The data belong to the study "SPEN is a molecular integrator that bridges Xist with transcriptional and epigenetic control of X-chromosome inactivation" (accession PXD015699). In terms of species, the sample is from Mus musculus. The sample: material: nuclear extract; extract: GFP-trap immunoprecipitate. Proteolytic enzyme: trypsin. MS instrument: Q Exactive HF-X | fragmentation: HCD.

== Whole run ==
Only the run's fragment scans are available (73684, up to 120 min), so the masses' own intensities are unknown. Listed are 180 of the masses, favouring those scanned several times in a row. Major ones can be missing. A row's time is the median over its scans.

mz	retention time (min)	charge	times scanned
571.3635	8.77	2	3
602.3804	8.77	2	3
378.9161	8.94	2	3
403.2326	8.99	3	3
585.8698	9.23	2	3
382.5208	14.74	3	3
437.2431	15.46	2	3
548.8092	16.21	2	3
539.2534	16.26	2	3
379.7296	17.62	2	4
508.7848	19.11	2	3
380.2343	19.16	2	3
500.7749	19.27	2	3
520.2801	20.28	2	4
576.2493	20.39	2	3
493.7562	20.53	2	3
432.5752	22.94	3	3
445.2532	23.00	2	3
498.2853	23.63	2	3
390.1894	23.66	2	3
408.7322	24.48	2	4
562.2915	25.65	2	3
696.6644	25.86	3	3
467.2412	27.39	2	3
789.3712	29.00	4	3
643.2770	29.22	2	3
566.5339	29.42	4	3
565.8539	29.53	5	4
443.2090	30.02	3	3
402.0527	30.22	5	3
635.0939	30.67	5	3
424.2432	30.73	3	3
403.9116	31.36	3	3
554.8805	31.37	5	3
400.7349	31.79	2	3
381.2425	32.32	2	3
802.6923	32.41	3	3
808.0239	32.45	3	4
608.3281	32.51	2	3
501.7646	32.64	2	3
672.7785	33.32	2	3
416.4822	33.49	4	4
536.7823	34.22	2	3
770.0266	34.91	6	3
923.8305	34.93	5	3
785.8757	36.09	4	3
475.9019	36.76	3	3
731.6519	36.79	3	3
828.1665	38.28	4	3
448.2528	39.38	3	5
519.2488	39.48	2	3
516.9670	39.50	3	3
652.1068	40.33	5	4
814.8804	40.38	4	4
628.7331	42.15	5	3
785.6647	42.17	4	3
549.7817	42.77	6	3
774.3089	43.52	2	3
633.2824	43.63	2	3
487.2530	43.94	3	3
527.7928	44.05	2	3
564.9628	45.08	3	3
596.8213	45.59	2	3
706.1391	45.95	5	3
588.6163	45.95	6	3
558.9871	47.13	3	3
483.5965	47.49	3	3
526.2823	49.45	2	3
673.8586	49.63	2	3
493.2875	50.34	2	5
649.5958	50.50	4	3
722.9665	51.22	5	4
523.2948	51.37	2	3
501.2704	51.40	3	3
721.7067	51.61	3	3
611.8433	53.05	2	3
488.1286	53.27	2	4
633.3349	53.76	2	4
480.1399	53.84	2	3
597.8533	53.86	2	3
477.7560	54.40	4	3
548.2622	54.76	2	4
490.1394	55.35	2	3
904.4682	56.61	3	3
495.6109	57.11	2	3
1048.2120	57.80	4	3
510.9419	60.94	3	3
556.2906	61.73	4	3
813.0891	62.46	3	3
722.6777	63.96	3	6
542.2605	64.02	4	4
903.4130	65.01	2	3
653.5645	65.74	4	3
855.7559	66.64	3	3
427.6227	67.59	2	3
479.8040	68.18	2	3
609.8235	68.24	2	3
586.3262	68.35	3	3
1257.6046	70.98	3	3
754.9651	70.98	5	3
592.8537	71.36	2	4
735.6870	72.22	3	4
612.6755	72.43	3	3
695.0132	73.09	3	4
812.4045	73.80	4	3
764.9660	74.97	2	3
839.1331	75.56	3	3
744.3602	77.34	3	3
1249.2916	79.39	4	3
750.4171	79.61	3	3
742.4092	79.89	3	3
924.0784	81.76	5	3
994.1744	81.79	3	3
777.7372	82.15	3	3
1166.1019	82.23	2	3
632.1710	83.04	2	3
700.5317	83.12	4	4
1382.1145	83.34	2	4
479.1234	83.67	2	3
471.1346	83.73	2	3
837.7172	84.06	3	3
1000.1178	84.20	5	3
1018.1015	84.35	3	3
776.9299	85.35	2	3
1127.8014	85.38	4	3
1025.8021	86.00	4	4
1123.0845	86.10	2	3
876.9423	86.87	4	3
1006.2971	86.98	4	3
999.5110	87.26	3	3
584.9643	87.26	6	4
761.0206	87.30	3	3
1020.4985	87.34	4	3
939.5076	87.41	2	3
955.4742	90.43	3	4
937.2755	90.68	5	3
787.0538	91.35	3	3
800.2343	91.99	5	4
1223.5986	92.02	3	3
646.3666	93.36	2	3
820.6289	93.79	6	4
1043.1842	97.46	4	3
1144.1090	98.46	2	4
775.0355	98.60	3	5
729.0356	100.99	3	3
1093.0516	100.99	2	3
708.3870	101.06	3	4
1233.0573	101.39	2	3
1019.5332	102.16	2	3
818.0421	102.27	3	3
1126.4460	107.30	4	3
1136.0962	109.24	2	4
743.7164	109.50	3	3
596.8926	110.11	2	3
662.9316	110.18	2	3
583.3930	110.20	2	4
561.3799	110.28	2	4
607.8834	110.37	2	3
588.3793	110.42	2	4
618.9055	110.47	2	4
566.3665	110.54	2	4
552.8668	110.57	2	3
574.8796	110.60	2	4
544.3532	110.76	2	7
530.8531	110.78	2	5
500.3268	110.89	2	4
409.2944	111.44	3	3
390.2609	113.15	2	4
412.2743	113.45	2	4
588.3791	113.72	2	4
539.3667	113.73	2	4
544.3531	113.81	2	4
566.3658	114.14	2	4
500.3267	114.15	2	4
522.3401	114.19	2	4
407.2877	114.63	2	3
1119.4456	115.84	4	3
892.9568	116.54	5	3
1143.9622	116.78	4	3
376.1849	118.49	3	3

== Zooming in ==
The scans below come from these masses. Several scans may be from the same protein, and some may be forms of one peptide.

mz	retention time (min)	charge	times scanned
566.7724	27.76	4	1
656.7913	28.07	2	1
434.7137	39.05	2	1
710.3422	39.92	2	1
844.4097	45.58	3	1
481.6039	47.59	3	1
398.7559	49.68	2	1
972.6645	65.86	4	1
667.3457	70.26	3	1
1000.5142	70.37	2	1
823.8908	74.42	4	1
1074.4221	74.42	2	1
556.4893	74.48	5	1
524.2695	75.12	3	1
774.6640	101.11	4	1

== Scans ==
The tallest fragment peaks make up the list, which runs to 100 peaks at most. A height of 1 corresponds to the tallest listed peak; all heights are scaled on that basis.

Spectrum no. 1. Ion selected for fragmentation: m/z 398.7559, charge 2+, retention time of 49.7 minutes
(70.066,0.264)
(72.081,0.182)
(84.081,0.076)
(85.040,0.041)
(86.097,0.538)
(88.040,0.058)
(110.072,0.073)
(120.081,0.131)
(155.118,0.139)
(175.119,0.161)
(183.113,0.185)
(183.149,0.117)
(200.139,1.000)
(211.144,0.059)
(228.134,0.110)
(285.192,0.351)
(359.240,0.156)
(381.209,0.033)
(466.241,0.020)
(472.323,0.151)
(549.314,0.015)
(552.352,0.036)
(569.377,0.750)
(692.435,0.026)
Fragment ions:
  175.119 y1 +R
  359.240 y3 +AL
  472.323 y4 +L
  569.377 y5 +P
  285.192 y5++
  228.134 b2 +NL
  552.352 y5-NH3
  200.139 a2
  183.149 int(LP-CO)
  211.144 int(LP)
  70.066 imm P
  86.097 imm L/I
Peptide call: NLPLALR
How sure: 70%
Also possible: none

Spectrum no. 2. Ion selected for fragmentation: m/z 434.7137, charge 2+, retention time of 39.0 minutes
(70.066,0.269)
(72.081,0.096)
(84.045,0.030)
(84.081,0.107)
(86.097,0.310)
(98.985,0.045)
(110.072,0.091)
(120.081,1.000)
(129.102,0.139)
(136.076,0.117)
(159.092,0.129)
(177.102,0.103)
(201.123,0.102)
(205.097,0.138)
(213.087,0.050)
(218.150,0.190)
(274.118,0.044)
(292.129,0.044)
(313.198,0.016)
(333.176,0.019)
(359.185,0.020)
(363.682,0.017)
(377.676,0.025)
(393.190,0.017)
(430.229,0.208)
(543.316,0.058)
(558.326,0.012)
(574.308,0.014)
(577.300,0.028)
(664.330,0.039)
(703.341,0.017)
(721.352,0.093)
Fragment ions:
  218.150 y2 +AK
  333.176 y3 +D
  430.229 y4 +P
  577.300 y5 +F
  664.330 y6 +S
  721.352 y7 +G
  205.097 b2 +FG
  292.129 b3 +S
  129.102 y1-H2O
  201.123 y2-NH3
  703.341 y7-H2O
  274.118 b3-H2O
  177.102 a2
  213.087 int(PD)
  70.066 imm P
  84.081 imm K-NH3
  120.081 imm F
Peptide call: FGSFPDAK
How sure: 99%
Also possible: none

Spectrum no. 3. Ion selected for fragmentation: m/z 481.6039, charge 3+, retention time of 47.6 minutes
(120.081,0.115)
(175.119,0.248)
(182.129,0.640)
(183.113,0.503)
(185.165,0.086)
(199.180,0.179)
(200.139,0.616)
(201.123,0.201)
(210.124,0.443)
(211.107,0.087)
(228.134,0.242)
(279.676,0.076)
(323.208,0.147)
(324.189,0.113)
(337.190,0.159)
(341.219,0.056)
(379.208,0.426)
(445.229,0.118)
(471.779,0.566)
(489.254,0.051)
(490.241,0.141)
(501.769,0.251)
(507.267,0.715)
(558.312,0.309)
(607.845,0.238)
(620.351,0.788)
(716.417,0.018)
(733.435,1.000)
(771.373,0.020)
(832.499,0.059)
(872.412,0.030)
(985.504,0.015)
Fragment ions:
  175.119 y1 +R
  279.676 y4++ +RNL
  337.190 y5++ +D
  445.229 y7++ +TD
  501.769 y8++ +L
  558.312 y9++ +L
  607.845 y10++ +V
  771.373 y6-NH3
  985.504 y8-NH3
  211.107 b2-H2O
  201.123 a2
Peptide call: EVVLLTDDRNLR
How sure: 99%
Also possible: none
Probably co-isolated: QVIIQGFR (2+), giving b2 228.134, b3 341.219, y3 379.208, y4 507.267, y5 620.351, y6 733.435, y7 832.499

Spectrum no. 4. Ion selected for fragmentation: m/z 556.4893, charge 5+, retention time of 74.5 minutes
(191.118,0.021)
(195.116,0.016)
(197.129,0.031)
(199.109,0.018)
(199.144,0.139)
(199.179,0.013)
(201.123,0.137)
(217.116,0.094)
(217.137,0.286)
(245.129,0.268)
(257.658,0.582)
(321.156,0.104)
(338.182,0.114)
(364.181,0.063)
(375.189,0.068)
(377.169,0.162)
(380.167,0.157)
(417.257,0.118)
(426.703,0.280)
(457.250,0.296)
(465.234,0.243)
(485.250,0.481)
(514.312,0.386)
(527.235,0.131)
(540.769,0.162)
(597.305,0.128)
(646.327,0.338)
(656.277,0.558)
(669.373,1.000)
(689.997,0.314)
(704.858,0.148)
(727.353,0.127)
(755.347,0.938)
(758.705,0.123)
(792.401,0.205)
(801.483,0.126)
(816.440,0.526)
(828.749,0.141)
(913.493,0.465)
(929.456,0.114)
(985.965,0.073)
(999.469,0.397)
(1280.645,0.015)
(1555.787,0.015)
Fragment ions: nothing assigned
Peptide call: no peptide assigned
A peptide near this m/z would explain some peaks: NQHFEVPFIAFYR (3+), giving y2 338.182, b3 380.167, y3 485.250, b4 527.235, b5 656.277, y5 669.373, b6 755.347, y6 816.440, y7 913.493, b8 999.469

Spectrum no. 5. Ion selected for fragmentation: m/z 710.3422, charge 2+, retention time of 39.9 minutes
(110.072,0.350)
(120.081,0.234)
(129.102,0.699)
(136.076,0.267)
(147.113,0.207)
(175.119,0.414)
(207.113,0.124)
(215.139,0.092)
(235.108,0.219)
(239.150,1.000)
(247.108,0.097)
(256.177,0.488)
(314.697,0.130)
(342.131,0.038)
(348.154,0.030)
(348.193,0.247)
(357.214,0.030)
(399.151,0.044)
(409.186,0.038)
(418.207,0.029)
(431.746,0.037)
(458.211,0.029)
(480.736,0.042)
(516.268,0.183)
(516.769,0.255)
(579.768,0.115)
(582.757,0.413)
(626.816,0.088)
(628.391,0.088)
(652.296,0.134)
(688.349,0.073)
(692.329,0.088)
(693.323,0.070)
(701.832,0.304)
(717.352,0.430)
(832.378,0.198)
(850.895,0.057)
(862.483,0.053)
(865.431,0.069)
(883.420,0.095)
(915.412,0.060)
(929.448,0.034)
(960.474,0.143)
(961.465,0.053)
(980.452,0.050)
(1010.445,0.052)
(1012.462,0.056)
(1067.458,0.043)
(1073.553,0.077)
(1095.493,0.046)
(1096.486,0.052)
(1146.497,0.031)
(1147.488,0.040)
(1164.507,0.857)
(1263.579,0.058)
Fragment ions:
  147.113 y1 +K
  1067.458 y8
  1164.507 y9 +P
  582.757 y9++
  1263.579 y10 +V
  256.177 b2 +RV
  865.431 b7
  129.102 y1-H2O
  409.186 y3-H2O
  1146.497 y9-H2O
  1147.488 y9-NH3
  239.150 b2-NH3
  701.832 p-NH3++
  110.072 imm H
  136.076 imm Y
Peptide call: RVPYHDPQIS[+79.9663]K
How sure: 80%
Also possible: RVPY[+79.9663]HDPQISK, 10%
Localization is not certain.

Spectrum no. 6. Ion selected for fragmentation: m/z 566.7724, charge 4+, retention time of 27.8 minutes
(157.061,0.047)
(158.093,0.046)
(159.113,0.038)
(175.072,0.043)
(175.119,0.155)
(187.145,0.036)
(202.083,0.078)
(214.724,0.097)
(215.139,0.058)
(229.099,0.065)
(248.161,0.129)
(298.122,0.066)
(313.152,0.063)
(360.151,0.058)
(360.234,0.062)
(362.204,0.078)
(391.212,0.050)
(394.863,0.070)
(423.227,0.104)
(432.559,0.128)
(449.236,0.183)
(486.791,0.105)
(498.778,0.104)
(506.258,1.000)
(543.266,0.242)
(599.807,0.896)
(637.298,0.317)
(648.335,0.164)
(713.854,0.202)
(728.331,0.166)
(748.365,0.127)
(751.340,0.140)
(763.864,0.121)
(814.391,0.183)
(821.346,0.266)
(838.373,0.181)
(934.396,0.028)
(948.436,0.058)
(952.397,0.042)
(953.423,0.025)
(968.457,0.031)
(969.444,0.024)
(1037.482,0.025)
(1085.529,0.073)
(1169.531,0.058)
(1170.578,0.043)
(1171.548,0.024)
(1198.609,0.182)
Fragment ions:
  248.161 y2 +TK
  362.204 y3 +N
  449.236 y4 +S
  506.258 y5 +G
  637.298 y6 +M
  751.340 y7 +N
  838.373 y8 +S
  1085.529 b9
  543.266 b9++
  1198.609 b10 +I
  599.807 b10++
  648.335 b11++ +P
  432.559 b11+++
  713.854 b12++ +M
  814.391 b14++ +SN
  821.346 y8-NH3
  313.152 b3-H2O
  748.365 b13-H2O++
  175.072 a2
  202.083 int(SN)
  229.099 int(PM)
  360.151 int(GSNT)
Peptide call: SDKKPDREEIPMSNMGSNTK
How sure: 99%
Also possible: none

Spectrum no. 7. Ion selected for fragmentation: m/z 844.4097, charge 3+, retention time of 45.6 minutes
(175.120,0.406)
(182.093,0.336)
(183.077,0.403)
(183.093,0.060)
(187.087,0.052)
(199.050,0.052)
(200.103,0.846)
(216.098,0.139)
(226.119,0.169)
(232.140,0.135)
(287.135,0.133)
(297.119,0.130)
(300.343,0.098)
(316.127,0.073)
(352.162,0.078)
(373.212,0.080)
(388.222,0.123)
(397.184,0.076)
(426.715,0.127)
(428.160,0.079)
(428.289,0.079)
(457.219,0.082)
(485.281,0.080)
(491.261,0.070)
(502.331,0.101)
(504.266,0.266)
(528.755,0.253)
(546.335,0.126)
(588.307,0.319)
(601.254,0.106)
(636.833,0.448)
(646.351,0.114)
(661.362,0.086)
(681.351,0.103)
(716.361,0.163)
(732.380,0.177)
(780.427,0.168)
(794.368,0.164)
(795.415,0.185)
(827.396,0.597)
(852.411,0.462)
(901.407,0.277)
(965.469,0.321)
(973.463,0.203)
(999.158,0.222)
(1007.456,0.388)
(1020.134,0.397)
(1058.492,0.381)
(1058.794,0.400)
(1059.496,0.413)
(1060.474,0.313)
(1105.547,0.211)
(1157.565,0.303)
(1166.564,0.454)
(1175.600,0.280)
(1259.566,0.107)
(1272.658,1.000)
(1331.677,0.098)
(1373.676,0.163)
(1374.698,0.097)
Fragment ions:
  681.351 y7
  1175.600 y12
  588.307 y12++
  1272.658 y13 +P
  636.833 y13++
  1166.564 y23++
  200.103 b2 +AQ
  287.135 b3 +S
  601.254 b6 +QDA
  1259.566 b12
  1157.565 y23-H2O++
  182.093 b2-H2O
  183.077 b2-NH3
  397.184 b4-H2O
  216.098 int(ASG)
  457.219 int(TFAH)
  491.261 int(PPPAQ)
Peptide call: AQSQDATTFAHTPPPAQTATASGFK
How sure: 90%
Also possible: none

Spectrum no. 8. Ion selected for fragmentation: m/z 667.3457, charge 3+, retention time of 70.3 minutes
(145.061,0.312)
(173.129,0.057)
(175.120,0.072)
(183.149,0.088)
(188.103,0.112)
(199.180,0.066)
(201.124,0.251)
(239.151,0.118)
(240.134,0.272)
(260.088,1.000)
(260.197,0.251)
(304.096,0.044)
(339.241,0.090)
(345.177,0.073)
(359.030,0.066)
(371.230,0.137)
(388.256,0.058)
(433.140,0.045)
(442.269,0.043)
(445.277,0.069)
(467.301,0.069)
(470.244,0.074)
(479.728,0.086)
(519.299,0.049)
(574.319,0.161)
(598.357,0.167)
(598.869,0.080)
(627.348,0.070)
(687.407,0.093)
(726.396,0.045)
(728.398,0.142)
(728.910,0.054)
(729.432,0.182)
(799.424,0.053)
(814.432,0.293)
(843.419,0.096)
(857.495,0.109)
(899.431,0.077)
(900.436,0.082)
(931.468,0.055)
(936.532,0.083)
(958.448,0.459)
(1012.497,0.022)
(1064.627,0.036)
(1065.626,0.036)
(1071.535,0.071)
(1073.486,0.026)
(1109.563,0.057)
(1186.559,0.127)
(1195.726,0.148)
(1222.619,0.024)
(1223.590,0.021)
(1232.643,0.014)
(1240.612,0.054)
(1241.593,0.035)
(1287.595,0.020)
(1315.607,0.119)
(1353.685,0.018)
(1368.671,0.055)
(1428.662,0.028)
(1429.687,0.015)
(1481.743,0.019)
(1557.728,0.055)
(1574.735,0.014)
Fragment ions:
  260.197 y2 +KI
  388.256 y3 +Q
  519.299 y4 +M
  729.432 y6 +PL
  857.495 y8 +GA
  1195.726 y11 +PLK
  598.357 y11++
  728.398 y13++ +ME
  814.432 y15++ +GD
  145.061 b2 +SG
  260.088 b3 +D
  1481.743 b15
  371.230 y3-NH3
  304.096 int(GDM)
  339.241 int(PLK)
  433.140 int(GDME)
  467.301 int(PLKGA)
  470.244 int(PLMQ)
Peptide call: SGDLGDMEPLKGAPLMQKI
How sure: 99%
Also possible: none

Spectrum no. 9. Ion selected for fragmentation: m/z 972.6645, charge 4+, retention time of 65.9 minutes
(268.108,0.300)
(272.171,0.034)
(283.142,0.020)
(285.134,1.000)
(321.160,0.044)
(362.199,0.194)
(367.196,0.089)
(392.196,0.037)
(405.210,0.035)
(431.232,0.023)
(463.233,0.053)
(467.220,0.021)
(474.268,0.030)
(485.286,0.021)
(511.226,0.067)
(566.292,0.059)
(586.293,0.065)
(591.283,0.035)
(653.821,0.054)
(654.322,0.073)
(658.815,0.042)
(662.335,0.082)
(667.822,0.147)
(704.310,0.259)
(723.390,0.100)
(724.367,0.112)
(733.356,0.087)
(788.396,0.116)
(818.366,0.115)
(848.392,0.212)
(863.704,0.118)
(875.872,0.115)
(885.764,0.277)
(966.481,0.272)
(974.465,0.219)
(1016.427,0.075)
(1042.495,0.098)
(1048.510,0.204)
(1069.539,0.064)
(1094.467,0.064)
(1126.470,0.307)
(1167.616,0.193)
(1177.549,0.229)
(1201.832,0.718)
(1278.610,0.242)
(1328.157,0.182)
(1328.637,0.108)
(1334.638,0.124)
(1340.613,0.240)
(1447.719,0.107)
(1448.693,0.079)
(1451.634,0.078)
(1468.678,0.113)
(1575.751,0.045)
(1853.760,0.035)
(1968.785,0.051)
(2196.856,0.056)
Fragment ions:
  723.390 y6
  362.199 y6++
  463.233 y8++ +SD
  704.310 y12++
  818.366 y14++ +LD
  875.872 y15++ +D
  1126.470 y29+++
  1201.832 y31+++ +PE
  285.134 b2 +FH
  511.226 b4 +PE
  485.286 y4-H2O
Peptide call: FHPEPYGLEDDQRSMGYDDLDYGMMSDYGTARR
How sure: 60%
Also possible: none

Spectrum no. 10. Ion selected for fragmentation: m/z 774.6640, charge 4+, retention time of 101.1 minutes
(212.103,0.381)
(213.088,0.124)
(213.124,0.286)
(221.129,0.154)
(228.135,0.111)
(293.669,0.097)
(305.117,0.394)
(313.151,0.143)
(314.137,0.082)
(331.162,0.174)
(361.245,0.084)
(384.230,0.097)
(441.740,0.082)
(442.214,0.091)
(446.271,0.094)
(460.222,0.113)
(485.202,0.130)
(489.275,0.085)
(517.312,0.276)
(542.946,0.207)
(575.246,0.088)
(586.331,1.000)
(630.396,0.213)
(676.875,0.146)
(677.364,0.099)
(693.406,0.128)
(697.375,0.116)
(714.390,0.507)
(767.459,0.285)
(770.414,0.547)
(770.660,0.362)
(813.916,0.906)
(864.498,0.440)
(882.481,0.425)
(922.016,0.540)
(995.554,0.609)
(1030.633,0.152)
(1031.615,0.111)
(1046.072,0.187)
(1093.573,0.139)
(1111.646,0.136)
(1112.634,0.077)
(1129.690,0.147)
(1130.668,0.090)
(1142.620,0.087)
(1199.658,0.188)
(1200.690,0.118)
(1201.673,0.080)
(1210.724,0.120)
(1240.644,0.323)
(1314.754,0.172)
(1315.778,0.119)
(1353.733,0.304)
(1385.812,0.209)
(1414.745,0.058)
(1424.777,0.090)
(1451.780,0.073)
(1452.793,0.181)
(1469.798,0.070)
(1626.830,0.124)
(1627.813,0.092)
Fragment ions:
  446.271 y4
  517.312 y5 +A
  630.396 y6 +L
  767.459 y7 +H
  384.230 y7++
  882.481 y8 +D
  441.740 y8++
  995.554 y9 +I
  1142.620 y10 +F
  1199.658 y11 +G
  1414.745 y13 +TN
  1626.830 y15 +PD
  813.916 y15++
  542.946 y15+++
  1469.798 b12
  489.275 y9-H2O++
  485.202 b4-NH3
  442.214 b7-NH3++
  1093.573 b9-NH3
  1240.644 b10-NH3
  1353.733 b11-NH3
  676.875 b11-H2O++
  677.364 b11-NH3++
  1452.793 b12-NH3
  770.414 p-NH3++++
  213.088 int(PD)
  314.137 int(PDT)
  770.660 p-NH3++++ 13C
Peptide call: QMELEIRPLFLVPDTNGFIDHLASLAR
How sure: 90%
Also possible: none

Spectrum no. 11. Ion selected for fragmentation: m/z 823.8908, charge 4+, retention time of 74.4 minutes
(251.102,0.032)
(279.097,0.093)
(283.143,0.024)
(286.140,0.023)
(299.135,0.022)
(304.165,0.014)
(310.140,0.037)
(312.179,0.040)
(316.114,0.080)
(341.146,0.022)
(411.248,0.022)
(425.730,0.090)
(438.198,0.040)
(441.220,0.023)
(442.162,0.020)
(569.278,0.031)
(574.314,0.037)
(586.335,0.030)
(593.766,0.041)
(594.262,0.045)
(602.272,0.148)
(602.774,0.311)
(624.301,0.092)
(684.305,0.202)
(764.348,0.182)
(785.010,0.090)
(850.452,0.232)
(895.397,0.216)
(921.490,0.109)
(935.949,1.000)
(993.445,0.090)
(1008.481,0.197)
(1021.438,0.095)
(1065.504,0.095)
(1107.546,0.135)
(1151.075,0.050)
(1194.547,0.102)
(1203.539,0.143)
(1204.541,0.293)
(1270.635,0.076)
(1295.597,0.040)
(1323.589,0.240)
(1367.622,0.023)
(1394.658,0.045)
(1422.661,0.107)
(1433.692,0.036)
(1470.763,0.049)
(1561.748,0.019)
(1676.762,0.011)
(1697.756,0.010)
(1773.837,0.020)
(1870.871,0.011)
Fragment ions:
  304.165 y2 +ER
  441.220 y3 +H
  569.278 y4 +Q
  850.452 y7 +PLA
  425.730 y7++
  921.490 y8 +A
  1270.635 y10 +YW
  1433.692 y11 +Y
  1561.748 y12 +Q
  1773.837 y14 +PD
  1870.871 y15 +P
  935.949 y15++
  624.301 y15+++
  764.348 b6
  895.397 b7 +M
  1008.481 b8 +I
  1065.504 b9 +G
  1194.547 b10 +E
  1323.589 b11 +E
  1422.661 b12 +V
  1295.597 a11
  1394.658 a12
  251.102 int(SY)
  310.140 int(PPD)
  316.114 int(GEE)
  341.146 int(PDQ)
  438.198 int(PPDQ)
Peptide call: LRSYEDMIGEEVPPDQYYWAPLAQHER
How sure: 99%
Also possible: none

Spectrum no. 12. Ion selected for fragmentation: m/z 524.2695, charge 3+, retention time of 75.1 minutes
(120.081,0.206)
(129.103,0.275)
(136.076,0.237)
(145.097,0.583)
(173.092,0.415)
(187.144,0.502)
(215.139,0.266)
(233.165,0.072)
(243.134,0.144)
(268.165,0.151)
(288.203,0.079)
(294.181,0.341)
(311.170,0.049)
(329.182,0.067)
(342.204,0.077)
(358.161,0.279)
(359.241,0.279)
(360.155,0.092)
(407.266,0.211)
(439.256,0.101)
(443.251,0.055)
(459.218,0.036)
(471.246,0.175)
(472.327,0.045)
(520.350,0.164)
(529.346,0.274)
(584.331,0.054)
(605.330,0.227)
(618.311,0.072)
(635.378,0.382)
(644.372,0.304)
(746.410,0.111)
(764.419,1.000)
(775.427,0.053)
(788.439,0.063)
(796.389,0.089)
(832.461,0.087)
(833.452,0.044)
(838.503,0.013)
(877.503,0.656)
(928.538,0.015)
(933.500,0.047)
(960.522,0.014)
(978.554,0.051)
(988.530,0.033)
Fragment ions:
  288.203 y2 +IR
  359.241 y3 +A
  472.327 y4 +L
  529.346 y5 +G
  644.372 y6 +D
  796.389 b6
  120.081 imm F
  136.076 imm Y
Peptide call: FKLEDYMDGLAIR
How sure: 99%
Also possible: none

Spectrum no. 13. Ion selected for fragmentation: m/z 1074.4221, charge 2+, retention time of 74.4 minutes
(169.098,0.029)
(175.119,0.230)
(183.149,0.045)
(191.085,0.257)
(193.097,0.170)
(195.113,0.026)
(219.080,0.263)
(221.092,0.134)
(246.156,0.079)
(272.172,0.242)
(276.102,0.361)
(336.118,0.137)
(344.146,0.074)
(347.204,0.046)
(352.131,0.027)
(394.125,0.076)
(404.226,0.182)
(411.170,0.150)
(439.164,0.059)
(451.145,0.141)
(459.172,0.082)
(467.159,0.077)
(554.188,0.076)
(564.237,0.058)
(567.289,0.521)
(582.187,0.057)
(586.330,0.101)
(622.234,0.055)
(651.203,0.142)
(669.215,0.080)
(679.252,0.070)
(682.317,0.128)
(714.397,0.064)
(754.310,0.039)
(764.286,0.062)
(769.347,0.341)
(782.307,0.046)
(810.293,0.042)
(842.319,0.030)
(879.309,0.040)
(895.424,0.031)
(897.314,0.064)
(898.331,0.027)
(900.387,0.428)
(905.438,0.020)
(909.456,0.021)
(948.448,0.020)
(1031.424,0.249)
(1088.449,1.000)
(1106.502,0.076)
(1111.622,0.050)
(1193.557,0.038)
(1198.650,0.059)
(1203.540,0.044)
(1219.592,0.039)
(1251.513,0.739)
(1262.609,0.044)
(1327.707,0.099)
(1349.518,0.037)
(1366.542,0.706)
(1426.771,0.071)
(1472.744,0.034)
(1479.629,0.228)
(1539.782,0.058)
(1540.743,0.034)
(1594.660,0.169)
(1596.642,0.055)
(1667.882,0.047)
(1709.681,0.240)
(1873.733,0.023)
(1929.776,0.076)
Fragment ions:
  175.119 y1 +R
  246.156 y2 +A
  347.204 y3 +T
  404.226 y4 +G
  567.289 y5 +Y
  682.317 y6 +D
  769.347 y7 +S
  900.387 y8 +M
  1031.424 y9 +M
  1088.449 y10 +G
  1251.513 y11 +Y
  1366.542 y12 +D
  1479.629 y13 +L
  1594.660 y14 +D
  1709.681 y15 +D
  1929.776 y17 +GY
  219.080 b2 +SM
  276.102 b3 +G
  439.164 b4 +Y
  554.188 b5 +D
  669.215 b6 +D
  782.307 b7 +L
  1349.518 y12-NH3
  651.203 b6-H2O
  764.286 b7-H2O
  191.085 a2
  411.170 a4
  754.310 a7
  193.097 int(GY-CO)
  221.092 int(GY)
  336.118 int(GYD)
  344.146 int(DDL)
  352.131 int(MGY)
  394.125 int(YDD)
  451.145 int(GYDD)
  459.172 int(DDLD)
  467.159 int(MGYD)
Peptide call: SMGYDDLDYGMMSDYGTAR
How sure: 99%
Also possible: none

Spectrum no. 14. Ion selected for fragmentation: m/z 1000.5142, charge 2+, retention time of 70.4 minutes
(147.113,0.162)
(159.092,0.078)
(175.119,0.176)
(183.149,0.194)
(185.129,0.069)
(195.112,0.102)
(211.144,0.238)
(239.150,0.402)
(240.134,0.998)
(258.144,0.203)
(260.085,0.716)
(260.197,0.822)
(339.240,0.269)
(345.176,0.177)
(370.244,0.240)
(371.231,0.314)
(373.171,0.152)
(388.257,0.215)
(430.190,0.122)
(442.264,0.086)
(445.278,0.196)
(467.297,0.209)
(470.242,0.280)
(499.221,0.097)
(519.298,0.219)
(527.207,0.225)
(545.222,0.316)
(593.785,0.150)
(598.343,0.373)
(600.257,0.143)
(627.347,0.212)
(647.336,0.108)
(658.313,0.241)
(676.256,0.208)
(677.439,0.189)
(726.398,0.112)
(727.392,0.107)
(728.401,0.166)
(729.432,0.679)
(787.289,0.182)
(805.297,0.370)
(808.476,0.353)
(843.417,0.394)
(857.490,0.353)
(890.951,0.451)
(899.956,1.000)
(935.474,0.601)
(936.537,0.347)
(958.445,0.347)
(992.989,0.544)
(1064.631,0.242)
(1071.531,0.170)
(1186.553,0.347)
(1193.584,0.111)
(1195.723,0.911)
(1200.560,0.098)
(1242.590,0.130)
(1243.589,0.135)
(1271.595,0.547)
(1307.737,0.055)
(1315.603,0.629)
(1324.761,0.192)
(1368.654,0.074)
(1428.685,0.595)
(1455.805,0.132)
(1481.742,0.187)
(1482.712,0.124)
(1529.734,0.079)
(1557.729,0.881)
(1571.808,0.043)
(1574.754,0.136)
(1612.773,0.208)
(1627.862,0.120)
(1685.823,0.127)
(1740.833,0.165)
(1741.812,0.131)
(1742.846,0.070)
The same neutral mass as scan 8, at another charge and at about the same time. Recurring here: that scan's b15, y2, y3, y4, y6, y8, y11 and y13++.
Fragment ions:
  260.197 y2 +KI
  388.257 y3 +Q
  519.298 y4 +M
  729.432 y6 +PL
  857.490 y8 +GA
  1195.723 y11 +PLK
  1324.761 y12 +E
  1455.805 y13 +M
  728.401 y13++
  1627.862 y15 +GD
  260.085 b3 +SGD
  373.171 b4 +L
  430.190 b5 +G
  545.222 b6 +D
  676.256 b7 +M
  805.297 b8 +E
  1200.560 b12
  1271.595 b13 +A
  1368.654 b14 +P
  1481.742 b15 +L
  1612.773 b16 +M
  1740.833 b17 +Q
  370.244 y3-H2O
  371.231 y3-NH3
  1307.737 y12-NH3
  527.207 b6-H2O
  787.289 b8-H2O
  345.176 a4
  339.240 int(PLK)
  467.297 int(PLKGA)
  470.242 int(PLMQ)
Peptide call: SGDLGDMEPLKGAPLMQKI
How sure: 99%
Also possible: none

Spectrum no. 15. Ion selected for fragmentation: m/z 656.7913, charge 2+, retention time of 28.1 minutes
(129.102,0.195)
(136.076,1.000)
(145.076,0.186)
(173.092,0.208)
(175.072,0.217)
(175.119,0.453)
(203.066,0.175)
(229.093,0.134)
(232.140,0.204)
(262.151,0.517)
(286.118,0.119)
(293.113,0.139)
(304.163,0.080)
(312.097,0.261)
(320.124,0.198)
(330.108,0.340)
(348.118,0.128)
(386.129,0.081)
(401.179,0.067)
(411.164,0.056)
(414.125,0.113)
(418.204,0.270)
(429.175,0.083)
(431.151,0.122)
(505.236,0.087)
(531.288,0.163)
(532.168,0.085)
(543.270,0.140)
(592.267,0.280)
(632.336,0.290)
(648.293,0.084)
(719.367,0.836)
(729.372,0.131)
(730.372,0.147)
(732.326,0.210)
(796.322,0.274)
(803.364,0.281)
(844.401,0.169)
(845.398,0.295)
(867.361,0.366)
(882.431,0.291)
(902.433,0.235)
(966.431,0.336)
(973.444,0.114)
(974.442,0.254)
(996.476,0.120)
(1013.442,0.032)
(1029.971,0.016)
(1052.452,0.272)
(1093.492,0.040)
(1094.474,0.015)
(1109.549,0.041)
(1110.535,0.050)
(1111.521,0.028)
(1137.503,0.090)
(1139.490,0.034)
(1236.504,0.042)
Fragment ions:
  175.119 y1 +R
  304.163 y2 +E
  418.204 y3 +N
  531.288 y4 +L
  632.336 y5 +T
  719.367 y6 +S
  882.431 y7 +Y
  996.476 y8 +N
  203.066 b2 +SD
  431.151 b4 +NN
  401.179 y3-NH3
  1093.492 y9-NH3
  414.125 b4-NH3
  175.072 a2
  136.076 imm Y
Peptide call: SDNNYSTLNER
How sure: 99%
Also possible: none

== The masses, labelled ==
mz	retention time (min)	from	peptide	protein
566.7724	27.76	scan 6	SDKKPDREEIPMSNMGSNTK	Ctnnd1
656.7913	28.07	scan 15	SDNNYSTLNER	a variant or close relative of Ctnnd1
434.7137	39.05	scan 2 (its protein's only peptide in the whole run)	FGSFPDAK	Rbm12b1 (rests on one peptide)
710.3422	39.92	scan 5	RVPYHDPQIS[+79.9663]K (site uncertain)	Mdm1
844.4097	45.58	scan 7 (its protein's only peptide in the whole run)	AQSQDATTFAHTPPPAQTATASGFK	Setd1b (rests on one peptide)
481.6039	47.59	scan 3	EVVLLTDDRNLR	Smg6
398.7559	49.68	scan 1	NLPLALR (uncertain)	Alg2, if the peptide is right
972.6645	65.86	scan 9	FHPEPYGLEDDQRSMGYDDLDYGMMSDYGTARR (uncertain)	Ctnnd1, if the peptide is right
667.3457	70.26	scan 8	SGDLGDMEPLKGAPLMQKI	Ctnnd1
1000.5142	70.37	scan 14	SGDLGDMEPLKGAPLMQKI	Ctnnd1
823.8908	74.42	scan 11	LRSYEDMIGEEVPPDQYYWAPLAQHER	Ctnnd1
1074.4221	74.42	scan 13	SMGYDDLDYGMMSDYGTAR	Ctnnd1
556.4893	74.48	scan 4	unknown	-
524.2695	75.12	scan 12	FKLEDYMDGLAIR	Smg6
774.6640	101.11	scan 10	QMELEIRPLFLVPDTNGFIDHLASLAR	Smg6

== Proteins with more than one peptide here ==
- Scans 3, 10 and 12: 3 peptides of Telomerase-binding protein EST1A (Smg6, P61406). These scans cover residues 697-709, 1237-1263 and 1384-1395 of its 1418 residues.
- Scans 6, 8, 11, 13, 14 and 15: 5 peptides of Catenin delta-1 (Ctnnd1, P30999) or of its close relatives. Scan 9 may belong here too.